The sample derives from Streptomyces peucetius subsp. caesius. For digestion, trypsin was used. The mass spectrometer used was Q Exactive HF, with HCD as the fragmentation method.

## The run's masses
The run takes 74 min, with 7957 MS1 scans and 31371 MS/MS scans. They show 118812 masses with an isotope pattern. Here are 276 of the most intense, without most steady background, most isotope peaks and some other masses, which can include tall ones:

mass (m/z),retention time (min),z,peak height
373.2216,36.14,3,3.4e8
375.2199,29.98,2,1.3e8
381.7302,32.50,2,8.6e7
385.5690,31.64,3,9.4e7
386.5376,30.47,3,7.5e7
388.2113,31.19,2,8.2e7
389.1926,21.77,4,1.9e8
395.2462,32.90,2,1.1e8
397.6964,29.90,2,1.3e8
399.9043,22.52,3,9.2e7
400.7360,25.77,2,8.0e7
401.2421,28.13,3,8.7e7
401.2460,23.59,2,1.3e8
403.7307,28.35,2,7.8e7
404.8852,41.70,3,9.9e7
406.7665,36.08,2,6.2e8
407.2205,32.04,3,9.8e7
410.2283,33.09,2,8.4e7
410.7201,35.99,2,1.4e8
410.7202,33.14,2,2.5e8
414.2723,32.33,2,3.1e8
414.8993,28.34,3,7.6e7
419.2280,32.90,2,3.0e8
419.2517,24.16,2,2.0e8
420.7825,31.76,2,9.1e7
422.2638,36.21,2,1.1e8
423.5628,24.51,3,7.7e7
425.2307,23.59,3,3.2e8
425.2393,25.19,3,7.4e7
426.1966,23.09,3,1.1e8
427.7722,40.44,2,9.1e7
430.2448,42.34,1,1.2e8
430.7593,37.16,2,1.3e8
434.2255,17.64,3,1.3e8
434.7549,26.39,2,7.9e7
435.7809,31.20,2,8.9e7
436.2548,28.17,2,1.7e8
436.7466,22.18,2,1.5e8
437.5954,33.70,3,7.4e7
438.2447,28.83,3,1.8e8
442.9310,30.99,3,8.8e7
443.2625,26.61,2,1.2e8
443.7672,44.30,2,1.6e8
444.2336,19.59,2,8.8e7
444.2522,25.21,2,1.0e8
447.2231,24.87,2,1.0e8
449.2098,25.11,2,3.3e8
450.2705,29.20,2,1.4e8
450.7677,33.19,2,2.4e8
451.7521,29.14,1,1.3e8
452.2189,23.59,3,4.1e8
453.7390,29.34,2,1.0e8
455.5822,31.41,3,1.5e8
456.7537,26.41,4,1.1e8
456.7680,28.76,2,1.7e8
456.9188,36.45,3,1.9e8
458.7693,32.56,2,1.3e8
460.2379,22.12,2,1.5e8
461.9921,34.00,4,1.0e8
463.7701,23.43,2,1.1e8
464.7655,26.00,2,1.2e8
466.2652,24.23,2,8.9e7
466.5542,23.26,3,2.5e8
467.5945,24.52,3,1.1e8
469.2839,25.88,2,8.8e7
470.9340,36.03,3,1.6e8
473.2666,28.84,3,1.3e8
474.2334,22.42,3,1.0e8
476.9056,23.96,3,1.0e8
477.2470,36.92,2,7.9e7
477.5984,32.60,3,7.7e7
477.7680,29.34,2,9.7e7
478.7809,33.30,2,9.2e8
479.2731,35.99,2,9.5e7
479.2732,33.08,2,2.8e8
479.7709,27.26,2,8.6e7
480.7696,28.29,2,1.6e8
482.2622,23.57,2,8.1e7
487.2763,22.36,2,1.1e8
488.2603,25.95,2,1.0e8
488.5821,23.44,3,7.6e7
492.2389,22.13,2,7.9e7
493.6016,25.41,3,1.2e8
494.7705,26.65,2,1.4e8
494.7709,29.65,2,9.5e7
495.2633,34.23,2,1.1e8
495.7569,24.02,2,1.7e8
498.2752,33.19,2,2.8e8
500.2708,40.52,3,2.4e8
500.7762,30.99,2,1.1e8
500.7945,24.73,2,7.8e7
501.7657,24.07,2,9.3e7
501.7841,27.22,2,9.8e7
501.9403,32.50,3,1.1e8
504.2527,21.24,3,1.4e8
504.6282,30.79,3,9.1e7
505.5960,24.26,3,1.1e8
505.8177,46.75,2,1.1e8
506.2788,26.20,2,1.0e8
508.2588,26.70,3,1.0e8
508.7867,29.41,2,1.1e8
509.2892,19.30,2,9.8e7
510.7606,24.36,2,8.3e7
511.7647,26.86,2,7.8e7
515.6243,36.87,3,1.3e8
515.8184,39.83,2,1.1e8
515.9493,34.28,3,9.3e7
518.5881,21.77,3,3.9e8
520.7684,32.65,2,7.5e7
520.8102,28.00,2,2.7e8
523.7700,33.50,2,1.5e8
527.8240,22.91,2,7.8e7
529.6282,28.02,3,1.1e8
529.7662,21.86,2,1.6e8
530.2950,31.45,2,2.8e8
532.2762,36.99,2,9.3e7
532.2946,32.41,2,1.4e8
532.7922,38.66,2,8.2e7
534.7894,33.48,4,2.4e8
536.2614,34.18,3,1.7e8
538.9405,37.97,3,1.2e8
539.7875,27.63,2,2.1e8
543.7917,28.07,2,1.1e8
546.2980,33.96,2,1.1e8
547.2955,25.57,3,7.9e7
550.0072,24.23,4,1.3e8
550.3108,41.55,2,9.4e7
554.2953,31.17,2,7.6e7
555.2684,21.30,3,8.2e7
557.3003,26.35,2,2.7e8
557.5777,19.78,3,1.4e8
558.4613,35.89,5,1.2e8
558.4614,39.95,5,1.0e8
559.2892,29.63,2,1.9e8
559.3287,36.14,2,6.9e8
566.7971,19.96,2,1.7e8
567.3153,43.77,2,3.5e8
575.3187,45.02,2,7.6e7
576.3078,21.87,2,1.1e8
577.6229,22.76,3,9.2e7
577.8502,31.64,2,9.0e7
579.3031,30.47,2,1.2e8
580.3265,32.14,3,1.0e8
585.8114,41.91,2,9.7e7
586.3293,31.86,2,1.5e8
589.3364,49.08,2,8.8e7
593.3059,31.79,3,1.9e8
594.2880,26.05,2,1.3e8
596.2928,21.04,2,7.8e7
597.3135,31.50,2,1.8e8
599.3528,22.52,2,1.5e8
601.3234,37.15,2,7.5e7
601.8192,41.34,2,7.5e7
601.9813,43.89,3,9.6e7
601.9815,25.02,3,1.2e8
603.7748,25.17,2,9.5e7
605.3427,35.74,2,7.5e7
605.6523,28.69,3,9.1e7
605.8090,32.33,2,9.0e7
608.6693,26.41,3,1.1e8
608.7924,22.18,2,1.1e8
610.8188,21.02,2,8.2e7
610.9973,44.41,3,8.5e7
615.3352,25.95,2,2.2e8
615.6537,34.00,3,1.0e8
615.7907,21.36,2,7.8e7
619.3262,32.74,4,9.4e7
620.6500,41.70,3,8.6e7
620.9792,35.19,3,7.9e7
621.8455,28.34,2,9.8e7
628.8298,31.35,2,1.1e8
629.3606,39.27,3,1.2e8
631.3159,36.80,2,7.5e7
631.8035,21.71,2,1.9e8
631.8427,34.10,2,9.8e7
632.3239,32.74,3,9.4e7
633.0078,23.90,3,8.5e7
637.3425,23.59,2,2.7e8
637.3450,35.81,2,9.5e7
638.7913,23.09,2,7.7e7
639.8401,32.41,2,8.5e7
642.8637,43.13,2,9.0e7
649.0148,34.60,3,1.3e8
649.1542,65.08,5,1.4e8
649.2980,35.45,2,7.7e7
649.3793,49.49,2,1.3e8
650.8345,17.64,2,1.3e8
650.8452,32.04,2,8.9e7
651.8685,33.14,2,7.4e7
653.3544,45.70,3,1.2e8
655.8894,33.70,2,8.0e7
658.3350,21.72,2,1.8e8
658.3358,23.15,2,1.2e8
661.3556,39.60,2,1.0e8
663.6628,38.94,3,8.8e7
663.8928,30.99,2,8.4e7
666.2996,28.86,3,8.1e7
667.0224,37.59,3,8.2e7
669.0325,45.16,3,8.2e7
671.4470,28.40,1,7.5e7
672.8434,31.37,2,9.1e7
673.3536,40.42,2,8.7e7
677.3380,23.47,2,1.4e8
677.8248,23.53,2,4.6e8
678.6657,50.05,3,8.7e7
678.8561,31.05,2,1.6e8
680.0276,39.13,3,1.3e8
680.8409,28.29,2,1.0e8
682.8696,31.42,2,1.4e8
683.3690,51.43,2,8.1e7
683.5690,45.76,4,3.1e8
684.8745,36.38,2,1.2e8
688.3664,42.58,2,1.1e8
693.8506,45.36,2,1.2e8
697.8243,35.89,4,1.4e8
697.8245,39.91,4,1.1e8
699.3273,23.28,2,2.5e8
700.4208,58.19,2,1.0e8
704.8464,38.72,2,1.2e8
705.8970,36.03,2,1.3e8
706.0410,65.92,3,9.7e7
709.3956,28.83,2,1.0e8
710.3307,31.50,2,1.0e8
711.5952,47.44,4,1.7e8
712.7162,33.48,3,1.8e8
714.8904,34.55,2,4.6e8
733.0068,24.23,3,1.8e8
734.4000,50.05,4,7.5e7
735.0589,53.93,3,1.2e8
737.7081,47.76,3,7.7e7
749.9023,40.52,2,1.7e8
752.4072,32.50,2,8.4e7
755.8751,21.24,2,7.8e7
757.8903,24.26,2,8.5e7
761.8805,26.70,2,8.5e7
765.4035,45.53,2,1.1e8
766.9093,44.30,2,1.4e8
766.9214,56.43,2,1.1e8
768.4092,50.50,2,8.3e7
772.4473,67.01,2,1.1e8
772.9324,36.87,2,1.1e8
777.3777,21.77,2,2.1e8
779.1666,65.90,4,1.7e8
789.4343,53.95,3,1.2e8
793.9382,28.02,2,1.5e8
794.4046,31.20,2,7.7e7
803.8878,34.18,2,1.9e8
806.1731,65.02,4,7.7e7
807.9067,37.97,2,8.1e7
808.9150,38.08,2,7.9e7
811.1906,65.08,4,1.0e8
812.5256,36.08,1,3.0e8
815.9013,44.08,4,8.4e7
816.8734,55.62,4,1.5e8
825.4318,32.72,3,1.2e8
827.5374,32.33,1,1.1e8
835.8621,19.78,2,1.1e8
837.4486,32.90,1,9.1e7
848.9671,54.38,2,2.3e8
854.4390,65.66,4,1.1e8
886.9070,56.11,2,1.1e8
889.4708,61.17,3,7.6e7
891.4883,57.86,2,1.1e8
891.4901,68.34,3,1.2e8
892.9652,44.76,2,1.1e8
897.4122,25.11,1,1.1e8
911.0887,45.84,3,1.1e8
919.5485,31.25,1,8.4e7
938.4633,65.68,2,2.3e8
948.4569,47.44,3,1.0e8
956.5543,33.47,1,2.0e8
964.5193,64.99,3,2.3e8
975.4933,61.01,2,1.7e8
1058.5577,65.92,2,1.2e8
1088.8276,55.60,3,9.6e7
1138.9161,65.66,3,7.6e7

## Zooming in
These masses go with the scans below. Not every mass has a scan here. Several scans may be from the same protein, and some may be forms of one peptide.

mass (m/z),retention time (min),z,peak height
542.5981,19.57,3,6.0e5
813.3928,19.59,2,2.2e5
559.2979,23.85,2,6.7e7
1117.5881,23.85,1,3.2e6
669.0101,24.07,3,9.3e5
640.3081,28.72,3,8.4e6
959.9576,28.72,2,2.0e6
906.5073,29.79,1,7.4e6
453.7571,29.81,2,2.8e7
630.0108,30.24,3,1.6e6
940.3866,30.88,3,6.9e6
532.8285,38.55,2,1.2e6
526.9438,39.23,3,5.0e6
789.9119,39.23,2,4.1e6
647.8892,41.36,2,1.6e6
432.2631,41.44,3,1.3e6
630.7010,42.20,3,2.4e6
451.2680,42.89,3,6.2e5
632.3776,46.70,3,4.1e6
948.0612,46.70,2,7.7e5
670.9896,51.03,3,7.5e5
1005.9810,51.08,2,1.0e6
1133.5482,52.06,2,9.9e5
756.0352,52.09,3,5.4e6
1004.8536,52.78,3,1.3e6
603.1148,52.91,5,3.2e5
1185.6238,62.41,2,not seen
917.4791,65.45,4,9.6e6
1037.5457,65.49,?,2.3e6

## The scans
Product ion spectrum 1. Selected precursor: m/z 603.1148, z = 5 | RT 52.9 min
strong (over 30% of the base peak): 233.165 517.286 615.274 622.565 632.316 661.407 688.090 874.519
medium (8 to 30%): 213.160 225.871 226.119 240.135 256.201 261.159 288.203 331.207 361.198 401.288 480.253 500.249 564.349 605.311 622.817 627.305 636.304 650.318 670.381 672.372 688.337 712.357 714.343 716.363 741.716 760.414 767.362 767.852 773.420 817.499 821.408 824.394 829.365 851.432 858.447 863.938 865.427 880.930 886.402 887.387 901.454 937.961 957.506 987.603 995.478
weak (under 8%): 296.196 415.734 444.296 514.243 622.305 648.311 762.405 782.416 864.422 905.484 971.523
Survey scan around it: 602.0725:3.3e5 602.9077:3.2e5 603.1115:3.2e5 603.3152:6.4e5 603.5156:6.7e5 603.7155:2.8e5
Top hit: DRLDDVDGIVLTHGHEDHIGGVPYLLR, probability 99%
Peak annotations:
288.203 y2
331.207 y5²⁺
401.288 y3
500.249 b4
564.349 y4
615.274 b5
661.407 y5
714.343 b6
716.363 b13-H2O²⁺
817.499 y7
829.365 b7
874.519 y8
886.402 b8
957.506 y17²⁺
987.603 y9

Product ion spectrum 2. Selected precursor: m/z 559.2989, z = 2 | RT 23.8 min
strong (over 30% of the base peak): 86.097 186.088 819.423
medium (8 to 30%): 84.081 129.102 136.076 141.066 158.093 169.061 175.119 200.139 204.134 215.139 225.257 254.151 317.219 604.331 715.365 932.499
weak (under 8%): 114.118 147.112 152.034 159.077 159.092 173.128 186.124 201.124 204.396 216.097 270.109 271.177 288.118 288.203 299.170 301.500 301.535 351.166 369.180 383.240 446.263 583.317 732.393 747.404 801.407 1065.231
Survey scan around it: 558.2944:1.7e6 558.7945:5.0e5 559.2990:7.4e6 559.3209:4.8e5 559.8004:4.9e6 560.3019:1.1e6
Top hit: ANISQGTELGK, probability 99%
Protein: Adenylate kinase (adk, A0ABY6IA72)
Peak annotations:
84.081 K-NH3 immonium
86.097 L/I immonium
129.102 y1-H2O
141.066 GT-H2O internal
147.112 y1
158.093 a2
159.077 GT internal
169.061 b2-NH3
173.128 IS-CO internal
186.088 b2
186.124 y2-H2O
201.124 IS internal
204.134 y2
216.097 SQ internal
270.109 GTE-H2O internal
271.177 a3
288.118 GTE internal
299.170 b3
317.219 y3
369.180 b4-NH3
446.263 y4
604.331 y6
715.365 y7-NH3
732.393 y7
801.407 y8-H2O
819.423 y8
932.499 y9

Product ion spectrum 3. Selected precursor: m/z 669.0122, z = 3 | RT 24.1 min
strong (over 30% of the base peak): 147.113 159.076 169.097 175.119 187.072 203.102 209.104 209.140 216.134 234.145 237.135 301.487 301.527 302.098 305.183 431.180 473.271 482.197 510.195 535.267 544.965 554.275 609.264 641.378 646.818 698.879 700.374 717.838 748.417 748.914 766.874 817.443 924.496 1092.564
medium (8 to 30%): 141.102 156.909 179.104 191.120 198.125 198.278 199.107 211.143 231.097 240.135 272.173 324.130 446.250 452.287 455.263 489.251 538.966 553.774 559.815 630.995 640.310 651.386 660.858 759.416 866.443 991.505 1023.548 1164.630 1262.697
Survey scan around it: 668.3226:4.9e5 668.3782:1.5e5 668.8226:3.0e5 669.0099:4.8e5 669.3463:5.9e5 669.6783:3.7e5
Top hit: DADAHVTAQAAREPVPAASK, probability 90%
Peak annotations:
147.113 y1
159.076 a2
187.072 b2
216.134 y2-H2O
234.145 y2
240.135 PAA internal
302.098 b3
305.183 y3
324.130 DAH internal
455.263 y5-H2O
473.271 y5
482.197 a5
510.195 b5
609.264 b6
651.386 y7-H2O
698.879 y14²⁺
748.417 y15²⁺
748.914 y15²⁺+i
766.874 b15²⁺

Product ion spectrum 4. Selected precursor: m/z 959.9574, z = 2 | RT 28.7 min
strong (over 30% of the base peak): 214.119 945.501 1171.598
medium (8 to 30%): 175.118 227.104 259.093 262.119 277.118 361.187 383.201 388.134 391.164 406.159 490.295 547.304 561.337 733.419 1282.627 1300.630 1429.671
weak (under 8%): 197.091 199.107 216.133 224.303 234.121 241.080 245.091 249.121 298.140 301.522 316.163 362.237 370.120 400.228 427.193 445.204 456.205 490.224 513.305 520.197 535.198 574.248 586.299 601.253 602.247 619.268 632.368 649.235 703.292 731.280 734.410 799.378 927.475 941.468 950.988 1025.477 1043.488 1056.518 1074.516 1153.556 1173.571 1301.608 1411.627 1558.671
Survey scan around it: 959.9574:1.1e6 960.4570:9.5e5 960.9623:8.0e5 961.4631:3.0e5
Top hit: VNFEEEPEPDTAAGASKK, probability 99%
Peak annotations:
197.091 b2-NH3
199.107 EP-CO internal
214.119 b2
216.133 SK internal
227.104 EP internal
234.121 NF-CO internal
241.080 EE-H2O internal
249.121 FE-CO internal
259.093 EE internal
262.119 NF internal
277.118 FE internal
361.187 b3
362.237 y3
370.120 EEE-H2O internal
388.134 EEE internal
406.159 FEE internal
456.205 PDTAA internal
490.224 b4
490.295 y5
520.197 NFEE internal
535.198 FEEE internal
561.337 y6
586.299 y12²⁺
601.253 b5-H2O
602.247 b5-NH3
619.268 b5
632.368 y7
731.280 b6-NH3
733.419 y8
927.475 y10-H2O
945.501 y10
1056.518 y11-H2O
1074.516 y11
1153.556 y12-H2O
1171.598 y12
1282.627 y13-H2O
1300.630 y13
1429.671 y14

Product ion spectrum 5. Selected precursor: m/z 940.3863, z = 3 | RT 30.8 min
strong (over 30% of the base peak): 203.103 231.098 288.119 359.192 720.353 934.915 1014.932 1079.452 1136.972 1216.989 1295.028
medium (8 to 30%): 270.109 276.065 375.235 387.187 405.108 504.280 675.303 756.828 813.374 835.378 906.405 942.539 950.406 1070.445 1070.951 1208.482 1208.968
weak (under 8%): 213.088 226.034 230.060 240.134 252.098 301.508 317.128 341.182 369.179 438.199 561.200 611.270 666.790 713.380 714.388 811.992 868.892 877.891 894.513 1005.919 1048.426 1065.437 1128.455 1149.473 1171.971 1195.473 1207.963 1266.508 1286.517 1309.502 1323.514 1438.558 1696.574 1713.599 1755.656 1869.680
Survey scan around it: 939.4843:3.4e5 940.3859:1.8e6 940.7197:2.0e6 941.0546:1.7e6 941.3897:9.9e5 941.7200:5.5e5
Top hit: TEGVC(cam)DEC(cam)GGELYQRDDDSEETVR, probability 99%
Protein: Adenylate kinase (adk, A0ABY6IA72)
Peak annotations:
203.103 a2
213.088 b2-H2O
231.098 b2
270.109 b3-H2O
276.065 C(cam)D internal
288.119 b3
317.128 GVC(cam) internal
359.192 a4
369.179 b4-H2O
375.235 y3
387.187 b4
405.108 C(cam)DE internal
504.280 y4
611.270 y10²⁺
666.790 y11-NH3²⁺
675.303 y11²⁺
720.353 y6
756.828 y12²⁺
813.374 y13²⁺
835.378 y7
868.892 y14-H2O²⁺
877.891 y14²⁺
906.405 y15²⁺
934.915 y16²⁺
950.406 y8
1005.919 y17-H2O²⁺
1014.932 y17²⁺
1065.437 y9
1070.445 y18-H2O²⁺
1070.951 y18-H2O²⁺+i
1079.452 y18²⁺
1128.455 y19-NH3²⁺
1136.972 y19²⁺
1216.989 y20²⁺
1266.508 y21²⁺
1286.517 y22-NH3²⁺
1295.028 y22²⁺

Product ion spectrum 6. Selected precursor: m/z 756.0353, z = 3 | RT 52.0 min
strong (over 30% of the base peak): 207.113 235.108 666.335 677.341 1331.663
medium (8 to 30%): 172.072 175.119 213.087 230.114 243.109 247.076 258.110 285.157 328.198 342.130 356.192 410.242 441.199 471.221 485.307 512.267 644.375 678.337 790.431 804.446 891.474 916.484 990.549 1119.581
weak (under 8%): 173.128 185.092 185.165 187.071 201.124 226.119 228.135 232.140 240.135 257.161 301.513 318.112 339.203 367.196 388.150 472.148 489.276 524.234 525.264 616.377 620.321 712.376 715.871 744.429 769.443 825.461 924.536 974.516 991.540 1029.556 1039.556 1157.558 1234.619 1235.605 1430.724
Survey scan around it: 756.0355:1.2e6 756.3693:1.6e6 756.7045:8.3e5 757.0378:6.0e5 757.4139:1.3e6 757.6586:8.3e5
Top hit: AYMDAGNLVPDEVTIGMAKDR, probability 99%
Protein: Adenylate kinase (adk, A0ABY6IA72)
Peak annotations:
172.072 GN internal
173.128 VT-CO internal
175.119 y1
185.092 PD-CO internal
187.071 DA internal
201.124 VT internal
207.113 a2
213.087 PD internal
228.135 NL internal
235.108 b2
243.109 AGN internal
247.076 MD internal
285.157 GNL internal
318.112 MDA internal
342.130 PDE internal
356.192 AGNL internal
441.199 VPDE internal
489.276 y4
620.321 y5
666.335 y12²⁺
677.341 y6
715.871 y13²⁺
790.431 y7
891.474 y8
990.549 y9
1119.581 y10
1234.619 y11
1331.663 y12
1430.724 y13

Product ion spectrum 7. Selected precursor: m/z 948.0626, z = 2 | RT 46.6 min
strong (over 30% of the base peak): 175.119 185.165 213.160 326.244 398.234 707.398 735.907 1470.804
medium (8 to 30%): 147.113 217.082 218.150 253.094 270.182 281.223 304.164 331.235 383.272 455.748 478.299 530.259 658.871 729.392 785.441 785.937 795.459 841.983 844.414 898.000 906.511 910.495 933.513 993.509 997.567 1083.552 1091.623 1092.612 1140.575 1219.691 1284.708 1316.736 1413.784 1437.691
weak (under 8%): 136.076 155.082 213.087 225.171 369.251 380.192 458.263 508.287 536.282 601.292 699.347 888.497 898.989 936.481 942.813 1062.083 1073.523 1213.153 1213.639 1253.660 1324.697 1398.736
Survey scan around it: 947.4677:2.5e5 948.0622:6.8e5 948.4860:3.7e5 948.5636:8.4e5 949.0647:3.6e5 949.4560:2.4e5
Top hit: IVLVGPPGAGKGTQAAFLAK, probability 99%
Protein: Adenylate kinase (adk, A0ABY6IA72)
Peak annotations:
147.113 y1
155.082 GP internal
185.165 a2
213.160 b2
218.150 y2
270.182 LVG internal
326.244 b3
331.235 y3
369.251 VLVG internal
380.192 PPGAG internal
478.299 y4
508.287 PPGAGK internal
658.871 y14²⁺
707.398 y15²⁺
735.907 y16²⁺
785.441 y17²⁺
785.937 y17²⁺+i
841.983 y18²⁺
888.497 y9-H2O
906.511 y9
1091.623 y11
1219.691 y13
1316.736 y14
1413.784 y15
1470.804 y16

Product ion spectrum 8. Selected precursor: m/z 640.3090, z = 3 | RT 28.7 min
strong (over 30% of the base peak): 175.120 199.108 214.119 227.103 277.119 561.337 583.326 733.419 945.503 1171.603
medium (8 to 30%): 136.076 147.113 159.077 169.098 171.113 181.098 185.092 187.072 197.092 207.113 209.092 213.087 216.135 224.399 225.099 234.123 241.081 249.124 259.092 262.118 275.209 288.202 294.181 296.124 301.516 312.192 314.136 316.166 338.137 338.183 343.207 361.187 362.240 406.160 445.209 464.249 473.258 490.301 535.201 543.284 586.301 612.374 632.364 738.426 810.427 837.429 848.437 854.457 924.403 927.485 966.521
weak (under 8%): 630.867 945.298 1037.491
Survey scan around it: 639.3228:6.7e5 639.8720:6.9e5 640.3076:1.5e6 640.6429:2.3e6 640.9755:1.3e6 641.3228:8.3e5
The same neutral mass as scan 4, in a different charge state and at about the same time. Shared peaks include that scan's y3, y5, y6, y7, y8, y10, y12 and y12²⁺.
Top hit: VNFEEEPEPDTAAGASKK, probability 99%
Peak annotations:
147.113 y1
197.092 b2-NH3
214.119 b2
275.209 y2
296.124 PDT-H2O internal
314.136 PDT internal
361.187 b3
362.240 y3
406.160 FEE internal
464.249 y10-H2O²⁺
473.258 y10²⁺
490.301 y5
535.201 FEEE internal
561.337 y6
586.301 y12²⁺
632.364 y7
733.419 y8
848.437 y9
927.485 y10-H2O
945.503 y10
1171.603 y12

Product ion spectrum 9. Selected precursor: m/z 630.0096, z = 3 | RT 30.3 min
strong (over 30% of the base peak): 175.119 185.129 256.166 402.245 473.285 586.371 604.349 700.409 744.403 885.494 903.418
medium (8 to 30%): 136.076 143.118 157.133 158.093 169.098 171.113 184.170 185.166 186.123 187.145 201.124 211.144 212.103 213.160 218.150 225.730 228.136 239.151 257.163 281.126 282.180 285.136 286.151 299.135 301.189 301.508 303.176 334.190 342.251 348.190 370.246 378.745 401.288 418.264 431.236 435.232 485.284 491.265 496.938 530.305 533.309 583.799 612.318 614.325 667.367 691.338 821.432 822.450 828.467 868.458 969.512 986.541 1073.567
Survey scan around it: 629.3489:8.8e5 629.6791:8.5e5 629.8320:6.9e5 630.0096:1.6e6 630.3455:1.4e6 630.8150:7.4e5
Top hit: GKAIYAPNSTGQNLAVQR, probability 99%
Peak annotations:
136.076 Y immonium
143.118 AV-CO internal
157.133 AI-CO internal
158.093 y1-NH3
169.098 b2-NH3
171.113 AV internal
175.119 y1
185.129 AI internal
186.123 b2
212.103 PN internal
228.136 NL internal
239.151 b3-H2O
257.163 b3
281.126 PNS-H2O internal
286.151 y2-NH3
299.135 PNS internal
303.176 y2
342.251 a4
348.190 AIY internal
370.246 b4
402.245 y3
473.285 y4
533.309 b5
586.371 y5
604.349 b6
700.409 y6
828.467 y7
868.458 y8-NH3
885.494 y8
969.512 y9-NH3
986.541 y9
1073.567 y10

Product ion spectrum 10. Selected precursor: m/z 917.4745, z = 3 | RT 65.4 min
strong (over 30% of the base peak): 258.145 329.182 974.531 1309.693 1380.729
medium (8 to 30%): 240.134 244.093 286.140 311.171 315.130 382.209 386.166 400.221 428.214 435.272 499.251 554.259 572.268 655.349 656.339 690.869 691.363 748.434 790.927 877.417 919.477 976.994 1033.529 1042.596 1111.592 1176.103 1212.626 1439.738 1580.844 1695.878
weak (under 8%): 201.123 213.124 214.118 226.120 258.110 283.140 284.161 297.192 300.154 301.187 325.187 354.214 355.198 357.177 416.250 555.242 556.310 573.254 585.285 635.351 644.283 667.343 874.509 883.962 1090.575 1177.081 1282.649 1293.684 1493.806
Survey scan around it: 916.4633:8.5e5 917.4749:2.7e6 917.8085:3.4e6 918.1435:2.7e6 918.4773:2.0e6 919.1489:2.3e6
Top hit: SVAAAGDIIDAADSLAPTHPELAEFLR, probability 99%
Protein: DNA-binding protein (OGH68_18700, A0ABY6I8H5)
Peak annotations:
201.123 SL internal
214.118 AAA internal
240.134 b3-H2O
244.093 AGD internal
258.110 DAA internal
258.145 b3
286.140 GDI internal
300.154 IDA internal
301.187 a4
311.171 b4-H2O
315.130 AAGD internal
329.182 b4
357.177 AGDI internal
382.209 b5-H2O
400.221 b5
435.272 y3
554.259 b7-H2O
572.268 b7
635.351 y5
655.349 y11²⁺
667.343 b8-H2O
690.869 y12²⁺
748.434 y6
790.927 y14²⁺
883.962 y16²⁺
919.477 y17²⁺
974.531 y8
976.994 y18²⁺
1033.529 y19²⁺
1111.592 y9
1176.103 y22²⁺
1282.649 y25²⁺
1309.693 y11
1380.729 y12
1493.806 y13
1580.844 y14
1695.878 y15

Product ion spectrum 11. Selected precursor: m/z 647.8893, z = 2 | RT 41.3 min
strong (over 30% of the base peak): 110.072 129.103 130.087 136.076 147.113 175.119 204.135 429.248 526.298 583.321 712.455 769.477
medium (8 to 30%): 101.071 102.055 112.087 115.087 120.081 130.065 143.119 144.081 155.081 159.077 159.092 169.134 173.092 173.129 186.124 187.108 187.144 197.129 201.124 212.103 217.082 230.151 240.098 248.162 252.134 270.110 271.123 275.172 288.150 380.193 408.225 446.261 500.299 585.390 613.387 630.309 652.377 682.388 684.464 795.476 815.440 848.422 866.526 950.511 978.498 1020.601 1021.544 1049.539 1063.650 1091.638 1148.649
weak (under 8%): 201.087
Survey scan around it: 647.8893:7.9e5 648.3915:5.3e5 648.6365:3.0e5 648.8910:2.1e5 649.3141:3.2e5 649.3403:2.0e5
Top hit: MRIVLVGPPGAGK, probability 99%
Protein: Adenylate kinase (adk, A0ABY6IA72)
Peak annotations:
112.087 R-NH3 immonium
129.103 y1-H2O
130.087 y1-NH3
147.113 y1
155.081 GP internal
186.124 y2-H2O
187.108 y2-NH3
204.135 y2
252.134 GPP internal
271.123 b2-NH3
275.172 y3
288.150 b2
380.193 PPGAG internal
429.248 y5
500.299 b4
526.298 y6
583.321 y7
585.390 a5
613.387 b5
682.388 y8
684.464 a6
712.455 b6
769.477 b7
795.476 y9
866.526 b8
1020.601 b10
1063.650 a11
1091.638 b11
1148.649 b12

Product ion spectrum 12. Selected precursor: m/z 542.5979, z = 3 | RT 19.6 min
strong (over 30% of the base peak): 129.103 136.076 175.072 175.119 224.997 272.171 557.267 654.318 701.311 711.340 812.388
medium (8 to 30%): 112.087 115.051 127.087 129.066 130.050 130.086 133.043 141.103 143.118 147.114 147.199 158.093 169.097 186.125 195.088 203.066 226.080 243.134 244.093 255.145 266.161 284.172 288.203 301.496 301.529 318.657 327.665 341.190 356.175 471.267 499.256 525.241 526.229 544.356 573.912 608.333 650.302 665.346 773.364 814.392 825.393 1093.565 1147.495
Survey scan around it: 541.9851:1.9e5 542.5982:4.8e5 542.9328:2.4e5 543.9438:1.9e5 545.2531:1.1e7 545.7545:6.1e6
Top hit: DSSDKPALTGPSEGHK, probability 99%
Peak annotations:
129.103 y1-H2O
130.086 y1-NH3
147.114 y1
175.072 a2
203.066 b2
266.161 y2-H2O
284.172 y2
318.657 y6-H2O²⁺
327.665 y6²⁺
341.190 y3
356.175 y7²⁺
557.267 y5
654.318 y6
701.311 b7
711.340 y7
812.388 y8
814.392 b8
1093.565 y11

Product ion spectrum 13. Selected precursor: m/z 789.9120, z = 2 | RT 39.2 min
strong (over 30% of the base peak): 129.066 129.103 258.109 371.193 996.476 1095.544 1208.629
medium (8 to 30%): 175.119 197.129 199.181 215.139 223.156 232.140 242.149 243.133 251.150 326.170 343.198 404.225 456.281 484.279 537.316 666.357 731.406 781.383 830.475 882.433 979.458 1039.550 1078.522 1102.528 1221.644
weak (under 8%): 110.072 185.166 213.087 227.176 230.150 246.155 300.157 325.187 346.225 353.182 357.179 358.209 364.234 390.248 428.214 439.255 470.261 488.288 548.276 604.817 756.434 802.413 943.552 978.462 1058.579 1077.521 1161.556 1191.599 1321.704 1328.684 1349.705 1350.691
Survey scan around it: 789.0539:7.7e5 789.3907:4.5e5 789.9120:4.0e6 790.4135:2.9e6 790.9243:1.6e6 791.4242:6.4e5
Top hit: GAEIIVNTDEFSKR, probability 99%
Peak annotations:
129.066 b2
175.119 y1
199.181 II-CO internal
215.139 EI-CO internal
227.176 II internal
243.133 EI internal
258.109 b3
343.198 a4
353.182 b4-H2O
371.193 b4
390.248 y3
456.281 a5
484.279 b5
537.316 y4
548.276 y9²⁺
604.817 y10²⁺
666.357 y5
781.383 y6
882.433 y7
978.462 y8-H2O
979.458 y8-NH3
996.476 y8
1078.522 y9-NH3
1095.544 y9
1191.599 y10-NH3
1208.629 y10
1321.704 y11
Probably co-isolated: ADIQIPADIKPADGR, charge 2, m/z 790.43; its peaks: y2 232.140, b3 300.157, b4 428.214, y7 756.434, y10 1039.550

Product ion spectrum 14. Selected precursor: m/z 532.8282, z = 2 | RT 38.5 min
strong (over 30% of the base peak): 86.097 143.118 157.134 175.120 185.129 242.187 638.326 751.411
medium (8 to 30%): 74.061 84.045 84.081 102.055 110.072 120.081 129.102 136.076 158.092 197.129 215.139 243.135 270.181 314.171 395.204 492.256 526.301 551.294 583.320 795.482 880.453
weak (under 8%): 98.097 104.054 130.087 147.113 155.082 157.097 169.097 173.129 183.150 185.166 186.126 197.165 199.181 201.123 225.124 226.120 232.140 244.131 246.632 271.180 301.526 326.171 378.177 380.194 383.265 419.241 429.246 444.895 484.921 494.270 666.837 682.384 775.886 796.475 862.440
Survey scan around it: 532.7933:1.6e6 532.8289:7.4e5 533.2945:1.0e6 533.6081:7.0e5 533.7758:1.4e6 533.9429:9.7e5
Compared with scan 11, the neutral mass is about 230.12 Da lighter. Recurring here: scan 11's y1, y5, y6, y7 and y8. Moved by the same mass: scan 11's b4 to 270.181 (b2 here), b5 to 383.265 (b3 here).
Top hit: (cam)-IVLVGPPGAGK, probability 70%; or something unlisted, probability 30%
Protein: Adenylate kinase (adk, A0ABY6IA72), if the peptide is right
Peak annotations:
84.081 K-NH3 immonium
86.097 L/I immonium
129.102 y1-H2O
130.087 y1-NH3
143.118 a1
147.113 y1
226.120 PGA internal
242.187 a2
270.181 b2
380.194 PPGAG internal
383.265 b3
429.246 y5
526.301 y6
583.320 y7
682.384 y8

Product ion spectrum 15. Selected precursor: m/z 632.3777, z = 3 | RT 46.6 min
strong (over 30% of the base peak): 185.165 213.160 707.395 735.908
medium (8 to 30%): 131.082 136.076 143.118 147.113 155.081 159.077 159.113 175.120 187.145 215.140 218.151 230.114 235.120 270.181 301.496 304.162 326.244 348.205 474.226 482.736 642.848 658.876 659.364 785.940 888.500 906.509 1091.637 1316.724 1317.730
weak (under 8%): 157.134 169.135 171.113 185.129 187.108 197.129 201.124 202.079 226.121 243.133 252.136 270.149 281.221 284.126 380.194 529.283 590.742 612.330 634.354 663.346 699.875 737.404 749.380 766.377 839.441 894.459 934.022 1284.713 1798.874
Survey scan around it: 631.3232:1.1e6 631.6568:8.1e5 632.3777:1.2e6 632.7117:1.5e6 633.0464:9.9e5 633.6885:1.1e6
Same neutral mass as scan 7, in a different charge state and at about the same time. Shared peaks include that scan's b3, y1, y2, y9, y14, y14²⁺, y15²⁺ and y16²⁺.
Top hit: IVLVGPPGAGKGTQAAFLAK, probability 90%
Protein: Adenylate kinase (adk, A0ABY6IA72)
Peak annotations:
131.082 GT-CO internal
147.113 y1
155.081 GP internal
157.134 LA-CO internal
159.077 GT internal
185.129 LA internal
185.165 a2
201.124 y2-NH3
213.160 b2
218.151 y2
226.121 PGA internal
230.114 TQ internal
252.136 GPP internal
270.181 LVG internal
326.244 b3
380.194 PPGAG internal
658.876 y14²⁺
707.395 y15²⁺
735.908 y16²⁺
888.500 y9-H2O
906.509 y9
1316.724 y14
1317.730 y14+i

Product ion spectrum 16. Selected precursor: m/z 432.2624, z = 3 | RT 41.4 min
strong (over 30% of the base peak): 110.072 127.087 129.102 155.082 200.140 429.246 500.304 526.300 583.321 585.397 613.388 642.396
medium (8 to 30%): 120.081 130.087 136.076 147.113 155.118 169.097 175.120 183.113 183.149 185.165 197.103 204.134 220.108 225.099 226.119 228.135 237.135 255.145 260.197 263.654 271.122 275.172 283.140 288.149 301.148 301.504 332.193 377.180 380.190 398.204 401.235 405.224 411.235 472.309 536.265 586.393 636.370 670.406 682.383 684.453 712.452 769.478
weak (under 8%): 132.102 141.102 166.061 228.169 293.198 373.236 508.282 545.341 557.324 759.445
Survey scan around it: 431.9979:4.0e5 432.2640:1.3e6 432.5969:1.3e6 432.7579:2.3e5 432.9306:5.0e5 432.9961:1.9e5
Same neutral mass as scan 11, at another charge and at about the same time. The peaks in common include that scan's b7, y1, y2, y3, y5, y6, y7 and y8.
Top hit: MRIVLVGPPGAGK, probability 99%
Protein: Adenylate kinase (adk, A0ABY6IA72)
Peak annotations:
127.087 GP-CO internal
129.102 y1-H2O
130.087 y1-NH3
147.113 y1
155.082 GP internal
204.134 y2
226.119 PGA internal
263.654 y6²⁺
271.122 b2-NH3
275.172 y3
283.140 PGAG internal
288.149 b2
332.193 y4
373.236 a3
401.235 b3
429.246 y5
472.309 a4
500.304 b4
526.300 y6
583.321 y7
613.388 b5
682.383 y8
712.452 b6
769.478 b7
Probably co-isolated: VHPAMIPLSHPLASVR, charge 4, m/z 432.00; its peaks: y1 175.120, b2 237.135, b4 405.224, b5 536.265, y5 545.341, y6 642.396

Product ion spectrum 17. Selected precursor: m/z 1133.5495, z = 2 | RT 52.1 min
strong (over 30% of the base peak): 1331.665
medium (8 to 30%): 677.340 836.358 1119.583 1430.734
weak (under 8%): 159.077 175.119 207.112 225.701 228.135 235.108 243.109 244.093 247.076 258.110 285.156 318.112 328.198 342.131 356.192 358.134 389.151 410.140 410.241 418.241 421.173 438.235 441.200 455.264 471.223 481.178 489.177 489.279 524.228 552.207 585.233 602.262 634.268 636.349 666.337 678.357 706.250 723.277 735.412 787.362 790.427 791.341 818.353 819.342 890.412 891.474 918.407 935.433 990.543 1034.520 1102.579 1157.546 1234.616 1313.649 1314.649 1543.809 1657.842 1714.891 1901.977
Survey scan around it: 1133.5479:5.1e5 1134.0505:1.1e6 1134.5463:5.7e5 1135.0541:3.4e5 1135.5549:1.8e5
The same neutral mass as scan 6, in a different charge state and at about the same time. Recurring here: scan 6's y7, y8, y9, y10, y11, y12, y12²⁺ and y13.
Top hit: AYMDAGNLVPDEVTIGMAKDR, probability 99%
Protein: Adenylate kinase (adk, A0ABY6IA72)
Peak annotations:
175.119 y1
207.112 a2
228.135 NL internal
235.108 b2
243.109 AGN internal
244.093 DAG internal
247.076 MD internal
285.156 GNL internal
318.112 MDA internal
342.131 PDE internal
356.192 AGNL internal
358.134 DAGN internal
410.140 YMD internal
418.241 y3
441.200 VPDE internal
481.178 b4
489.279 y4
552.207 b5
666.337 y12²⁺
677.340 y6
706.250 b7-NH3
723.277 b7
790.427 y7
818.353 b8-H2O
819.342 b8-NH3
836.358 b8
891.474 y8
918.407 b9-NH3
935.433 b9
990.543 y9
1119.583 y10
1234.616 y11
1313.649 y12-H2O
1314.649 y12-NH3
1331.665 y12
1430.734 y13
1543.809 y14
1657.842 y15
1714.891 y16

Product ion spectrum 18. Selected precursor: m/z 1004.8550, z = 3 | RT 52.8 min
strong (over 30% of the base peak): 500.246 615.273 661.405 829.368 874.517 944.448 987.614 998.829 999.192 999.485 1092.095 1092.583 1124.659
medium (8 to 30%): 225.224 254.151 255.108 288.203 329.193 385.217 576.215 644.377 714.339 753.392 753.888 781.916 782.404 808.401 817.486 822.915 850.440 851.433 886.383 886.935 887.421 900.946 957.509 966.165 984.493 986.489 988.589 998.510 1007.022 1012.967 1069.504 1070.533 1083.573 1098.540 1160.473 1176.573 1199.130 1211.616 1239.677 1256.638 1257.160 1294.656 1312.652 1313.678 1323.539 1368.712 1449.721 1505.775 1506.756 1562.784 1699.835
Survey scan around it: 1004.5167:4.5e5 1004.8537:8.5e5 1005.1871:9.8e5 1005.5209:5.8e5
Top hit: DRLDDVDGIVLTHGHEDHIGGVPYLLR as its M+1 isotope, probability 99%
Peak annotations:
254.151 GVP internal
255.108 b2-NH3
288.203 y2
385.217 b3
500.246 b4
615.273 b5
644.377 y5-NH3
661.405 y5
714.339 b6
753.392 y13²⁺
753.888 b14²⁺
781.916 y14²⁺
817.486 y7
829.368 b7
850.440 y15²⁺
874.517 y8
886.383 b8
886.935 b16²⁺
900.946 y16²⁺
944.448 b17²⁺
957.509 y17²⁺
966.165 y26³⁺
987.614 y9
998.510 p-H2O³⁺
998.829 p-NH3³⁺
999.485 b9
1007.022 y18²⁺
1012.967 b18²⁺
1069.504 b19²⁺
1083.573 y20-NH3²⁺
1092.095 y20²⁺
1098.540 b10
1124.659 y10
1199.130 y22²⁺
1211.616 b11
1239.677 y11
1256.638 y23²⁺
1294.656 b12-H2O
1312.652 b12
1368.712 y12
1449.721 b13
1505.775 y13
1506.756 b14
1562.784 y14
1699.835 y15

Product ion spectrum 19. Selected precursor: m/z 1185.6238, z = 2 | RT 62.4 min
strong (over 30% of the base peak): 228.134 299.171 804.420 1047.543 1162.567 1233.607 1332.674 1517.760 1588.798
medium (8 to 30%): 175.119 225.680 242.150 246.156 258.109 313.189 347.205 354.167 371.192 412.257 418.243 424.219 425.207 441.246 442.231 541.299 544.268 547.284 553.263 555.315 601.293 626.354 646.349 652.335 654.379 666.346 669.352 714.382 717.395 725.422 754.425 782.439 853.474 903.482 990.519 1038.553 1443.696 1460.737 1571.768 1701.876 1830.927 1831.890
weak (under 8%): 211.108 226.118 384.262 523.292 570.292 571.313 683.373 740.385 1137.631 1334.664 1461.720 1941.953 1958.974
Top hit: VQALQELAGQVADGSVSAVEATAR, probability 99%
Protein: DNA-binding protein (OGH68_18700, A0ABY6I8H5)
Peak annotations:
175.119 y1
211.108 b2-NH3
228.134 b2
242.150 LQ internal
246.156 y2
258.109 QE internal
299.171 b3
313.189 QAL internal
347.205 y3
371.192 LQE internal
384.262 a4
412.257 b4
418.243 y4
441.246 QALQ internal
442.231 ALQE internal
523.292 b5-NH3
547.284 y5
646.349 y6
652.335 b6-NH3
669.352 b6
717.395 y7
782.439 b7
804.420 y8
853.474 b8
903.482 y9
990.519 y10
1038.553 b10
1047.543 y11
1137.631 b11
1162.567 y12
1233.607 y13
1332.674 y14
1443.696 y15-NH3
1460.737 y15
1517.760 y16
1571.768 y17-NH3
1588.798 y17
1701.876 y18
1830.927 y19
1941.953 y20-NH3
1958.974 y20

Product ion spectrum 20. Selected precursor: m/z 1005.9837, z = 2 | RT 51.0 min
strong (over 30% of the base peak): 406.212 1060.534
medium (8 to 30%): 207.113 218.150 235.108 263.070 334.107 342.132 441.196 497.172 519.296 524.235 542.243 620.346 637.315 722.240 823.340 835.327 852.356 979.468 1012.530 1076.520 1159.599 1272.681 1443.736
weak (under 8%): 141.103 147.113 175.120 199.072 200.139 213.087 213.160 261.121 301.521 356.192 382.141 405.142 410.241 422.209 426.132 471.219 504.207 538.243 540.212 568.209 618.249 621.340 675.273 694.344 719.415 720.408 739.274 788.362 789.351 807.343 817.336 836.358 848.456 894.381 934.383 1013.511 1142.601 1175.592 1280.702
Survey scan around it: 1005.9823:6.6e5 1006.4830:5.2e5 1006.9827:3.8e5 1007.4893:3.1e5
Top hit: AYM(ox)DAGNLVPDEVTIGMAK, probability 99%
Protein: Adenylate kinase (adk, A0ABY6IA72)
Peak annotations:
147.113 y1
200.139 y2-H2O
207.113 a2
213.087 PD internal
213.160 LV internal
218.150 y2
235.108 b2
263.070 M(ox)D internal
334.107 M(ox)DA internal
342.132 PDE internal
356.192 AGNL internal
382.141 b3
406.212 y4
426.132 YM(ox)D internal
441.196 VPDE internal
497.172 b4
504.207 b5-CH4SO
519.296 y5
540.212 a5
542.243 PDEVT internal
568.209 b5
620.346 y6
675.273 b7-CH4SO
719.415 y7
722.240 b7-NH3
739.274 b7
788.362 b8-CH4SO
835.327 b8-NH3
848.456 y8
852.356 b8
934.383 b9-NH3
1060.534 y10
1159.599 y11
1272.681 y12
1443.736 y14

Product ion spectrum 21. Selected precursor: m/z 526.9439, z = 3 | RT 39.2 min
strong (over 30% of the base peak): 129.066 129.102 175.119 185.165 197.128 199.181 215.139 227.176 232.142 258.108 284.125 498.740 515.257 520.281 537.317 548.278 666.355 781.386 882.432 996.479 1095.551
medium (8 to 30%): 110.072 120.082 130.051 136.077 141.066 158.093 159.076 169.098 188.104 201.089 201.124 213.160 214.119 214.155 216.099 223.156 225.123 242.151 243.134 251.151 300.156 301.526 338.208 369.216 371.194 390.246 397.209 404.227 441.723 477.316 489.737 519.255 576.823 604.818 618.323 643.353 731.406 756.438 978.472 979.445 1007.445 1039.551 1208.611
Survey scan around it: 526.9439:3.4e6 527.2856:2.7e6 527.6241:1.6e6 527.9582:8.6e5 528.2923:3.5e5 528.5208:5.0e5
Same neutral mass as scan 13, in a different charge state and at about the same time. Recurring here: scan 13's y5, y6, y7, y8, y9, y9²⁺, y10 and y10²⁺.
Top hit: GAEIIVNTDEFSKR, probability 99%
Peak annotations:
120.082 F immonium
129.066 b2
158.093 y1-NH3
175.119 y1
185.165 IV-CO internal
188.104 NT-CO internal
199.181 II-CO internal
201.089 AE internal
213.160 IV internal
214.119 VN internal
215.139 EI-CO internal
216.099 NT internal
225.123 EI-H2O internal
227.176 II internal
243.134 EI internal
258.108 b3
371.194 b4
390.246 y3
441.723 y7²⁺
489.737 y8-H2O²⁺
498.740 y8²⁺
520.281 y4-NH3
537.317 y4
548.278 y9²⁺
604.818 y10²⁺
666.355 y5
781.386 y6
882.432 y7
978.472 y8-H2O
979.445 y8-NH3
996.479 y8
1095.551 y9
1208.611 y10
Probably co-isolated: ADIQIPADIKPADGR, charge 3, m/z 527.29; its peaks: y2 232.142, b3 300.156, y5 515.257, y6 643.353, y7 756.438, y10 1039.551

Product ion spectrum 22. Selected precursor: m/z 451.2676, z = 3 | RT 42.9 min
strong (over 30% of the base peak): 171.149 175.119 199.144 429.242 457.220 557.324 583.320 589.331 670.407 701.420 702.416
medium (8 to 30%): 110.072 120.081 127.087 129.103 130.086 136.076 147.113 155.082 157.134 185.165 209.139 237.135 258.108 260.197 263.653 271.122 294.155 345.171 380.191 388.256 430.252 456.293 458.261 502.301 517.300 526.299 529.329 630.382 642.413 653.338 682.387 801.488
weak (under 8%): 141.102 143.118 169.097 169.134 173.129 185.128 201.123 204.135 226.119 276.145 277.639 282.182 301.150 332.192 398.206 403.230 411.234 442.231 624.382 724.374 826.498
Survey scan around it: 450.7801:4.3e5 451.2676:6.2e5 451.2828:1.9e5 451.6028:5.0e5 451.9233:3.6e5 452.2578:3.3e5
Compared with scan 16, this peptide measures about 57.02 Da heavier. Shared peaks include that scan's y1, y2, y4, y5, y6, y6²⁺, y7 and y8. Shifted by that mass: scan 16's b2 to 345.171, b3 to 458.261, b4 to 557.324, b5 to 670.407, b7 to 826.498.
Top hit: (cam)-MRIVLVGPPGAGK, probability 50%; or M(cam)RIVLVGPPGAGK, probability 10%; or something unlisted, probability 40%
Protein: Adenylate kinase (adk, A0ABY6IA72), if the peptide is right
Peak annotations for the first candidate:
129.103 y1-H2O
130.086 y1-NH3
147.113 y1
204.135 y2
226.119 PGA internal
263.653 y6²⁺
332.192 y4
345.171 b2
380.191 PPGAG internal
429.242 y5
458.261 b3
526.299 y6
529.329 a4
557.324 b4
583.320 y7
642.413 a5
670.407 b5
682.387 y8
826.498 b7

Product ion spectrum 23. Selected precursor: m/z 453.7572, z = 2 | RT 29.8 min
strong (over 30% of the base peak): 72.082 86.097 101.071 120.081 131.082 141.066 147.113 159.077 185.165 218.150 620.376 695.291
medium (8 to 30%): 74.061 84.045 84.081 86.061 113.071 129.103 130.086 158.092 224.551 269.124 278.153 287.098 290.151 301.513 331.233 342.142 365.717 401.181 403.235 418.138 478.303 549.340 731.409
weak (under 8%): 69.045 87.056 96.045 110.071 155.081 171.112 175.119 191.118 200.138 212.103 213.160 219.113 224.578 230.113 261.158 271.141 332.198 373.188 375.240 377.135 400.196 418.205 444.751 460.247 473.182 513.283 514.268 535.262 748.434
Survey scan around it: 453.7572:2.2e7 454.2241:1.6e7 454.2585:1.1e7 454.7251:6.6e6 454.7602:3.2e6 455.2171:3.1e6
Against scan 7, this peptide measures about 988.61 Da lighter. The peaks in common include scan 7's y1, y2, y3 and y4.
Top hit: GTQAAFLAK, probability 99%
Protein: Adenylate kinase (adk, A0ABY6IA72)
Peak annotations:
74.061 T immonium
84.045 Q-NH3 immonium
84.081 K-NH3 immonium
86.097 L/I immonium
101.071 Q immonium
120.081 F immonium
129.103 y1-H2O
130.086 y1-NH3
131.082 a2
141.066 b2-H2O
147.113 y1
159.077 b2
191.118 AF-CO internal
200.138 y2-H2O
212.103 TQ-H2O internal
218.150 y2
219.113 AF internal
230.113 TQ internal
261.158 FL internal
269.124 b3-H2O
271.141 QAA internal
290.151 AAF internal
331.233 y3
332.198 AFL internal
403.235 AAFL internal
418.205 QAAF internal
444.751 p-H2O²⁺
478.303 y4
549.340 y5
620.376 y6
731.409 y7-NH3
748.434 y7

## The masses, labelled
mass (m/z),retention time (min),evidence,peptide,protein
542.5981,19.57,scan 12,DSSDKPALTGPSEGHK,-
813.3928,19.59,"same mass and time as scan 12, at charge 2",DSSDKPALTGPSEGHK,-
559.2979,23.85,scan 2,ANISQGTELGK,adk
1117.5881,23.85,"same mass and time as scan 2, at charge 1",ANISQGTELGK,adk
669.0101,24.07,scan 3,DADAHVTAQAAREPVPAASK,-
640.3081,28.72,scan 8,VNFEEEPEPDTAAGASKK,-
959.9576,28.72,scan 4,VNFEEEPEPDTAAGASKK,-
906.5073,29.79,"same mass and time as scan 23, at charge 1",GTQAAFLAK,adk
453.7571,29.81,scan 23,GTQAAFLAK,adk
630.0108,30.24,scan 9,GKAIYAPNSTGQNLAVQR,-
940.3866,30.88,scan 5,TEGVC(cam)DEC(cam)GGELYQRDDDSEETVR,adk
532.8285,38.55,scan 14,(cam)-IVLVGPPGAGK (uncertain),"adk, if the peptide is right"
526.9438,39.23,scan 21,GAEIIVNTDEFSKR,-
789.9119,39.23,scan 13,GAEIIVNTDEFSKR,-
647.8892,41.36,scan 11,MRIVLVGPPGAGK,adk
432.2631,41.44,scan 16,MRIVLVGPPGAGK,adk
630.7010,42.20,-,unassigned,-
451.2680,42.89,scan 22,(cam)-MRIVLVGPPGAGK (uncertain),"adk, if the peptide is right"
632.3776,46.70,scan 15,IVLVGPPGAGKGTQAAFLAK,adk
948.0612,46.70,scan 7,IVLVGPPGAGKGTQAAFLAK,adk
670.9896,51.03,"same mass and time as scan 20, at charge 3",AYM(ox)DAGNLVPDEVTIGMAK,adk
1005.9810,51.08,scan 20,AYM(ox)DAGNLVPDEVTIGMAK,adk
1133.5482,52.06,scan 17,AYMDAGNLVPDEVTIGMAKDR,adk
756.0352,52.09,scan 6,AYMDAGNLVPDEVTIGMAKDR,adk
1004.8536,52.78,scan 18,DRLDDVDGIVLTHGHEDHIGGVPYLLR as its M+1 isotope,-
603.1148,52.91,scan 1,DRLDDVDGIVLTHGHEDHIGGVPYLLR,-
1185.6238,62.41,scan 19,VQALQELAGQVADGSVSAVEATAR,DNA-binding protein (A0ABY6I8H5)
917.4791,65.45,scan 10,SVAAAGDIIDAADSLAPTHPELAEFLR,DNA-binding protein (A0ABY6I8H5)
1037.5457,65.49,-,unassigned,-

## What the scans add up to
- Scans 2, 5, 6, 7, 11, 15, 16, 17, 20 and 23: 7 peptides of Adenylate kinase (adk, A0ABY6IA72). These scans cover residues 1-22, 37-47, 51-71 and 147-170 of its 221 residues. Scans 14 and 22 may belong here too.
- Scans 10 and 19: 2 peptides of DNA-binding protein (OGH68_18700, A0ABY6I8H5). These scans cover residues 73-96 and 137-163 of its 182 residues.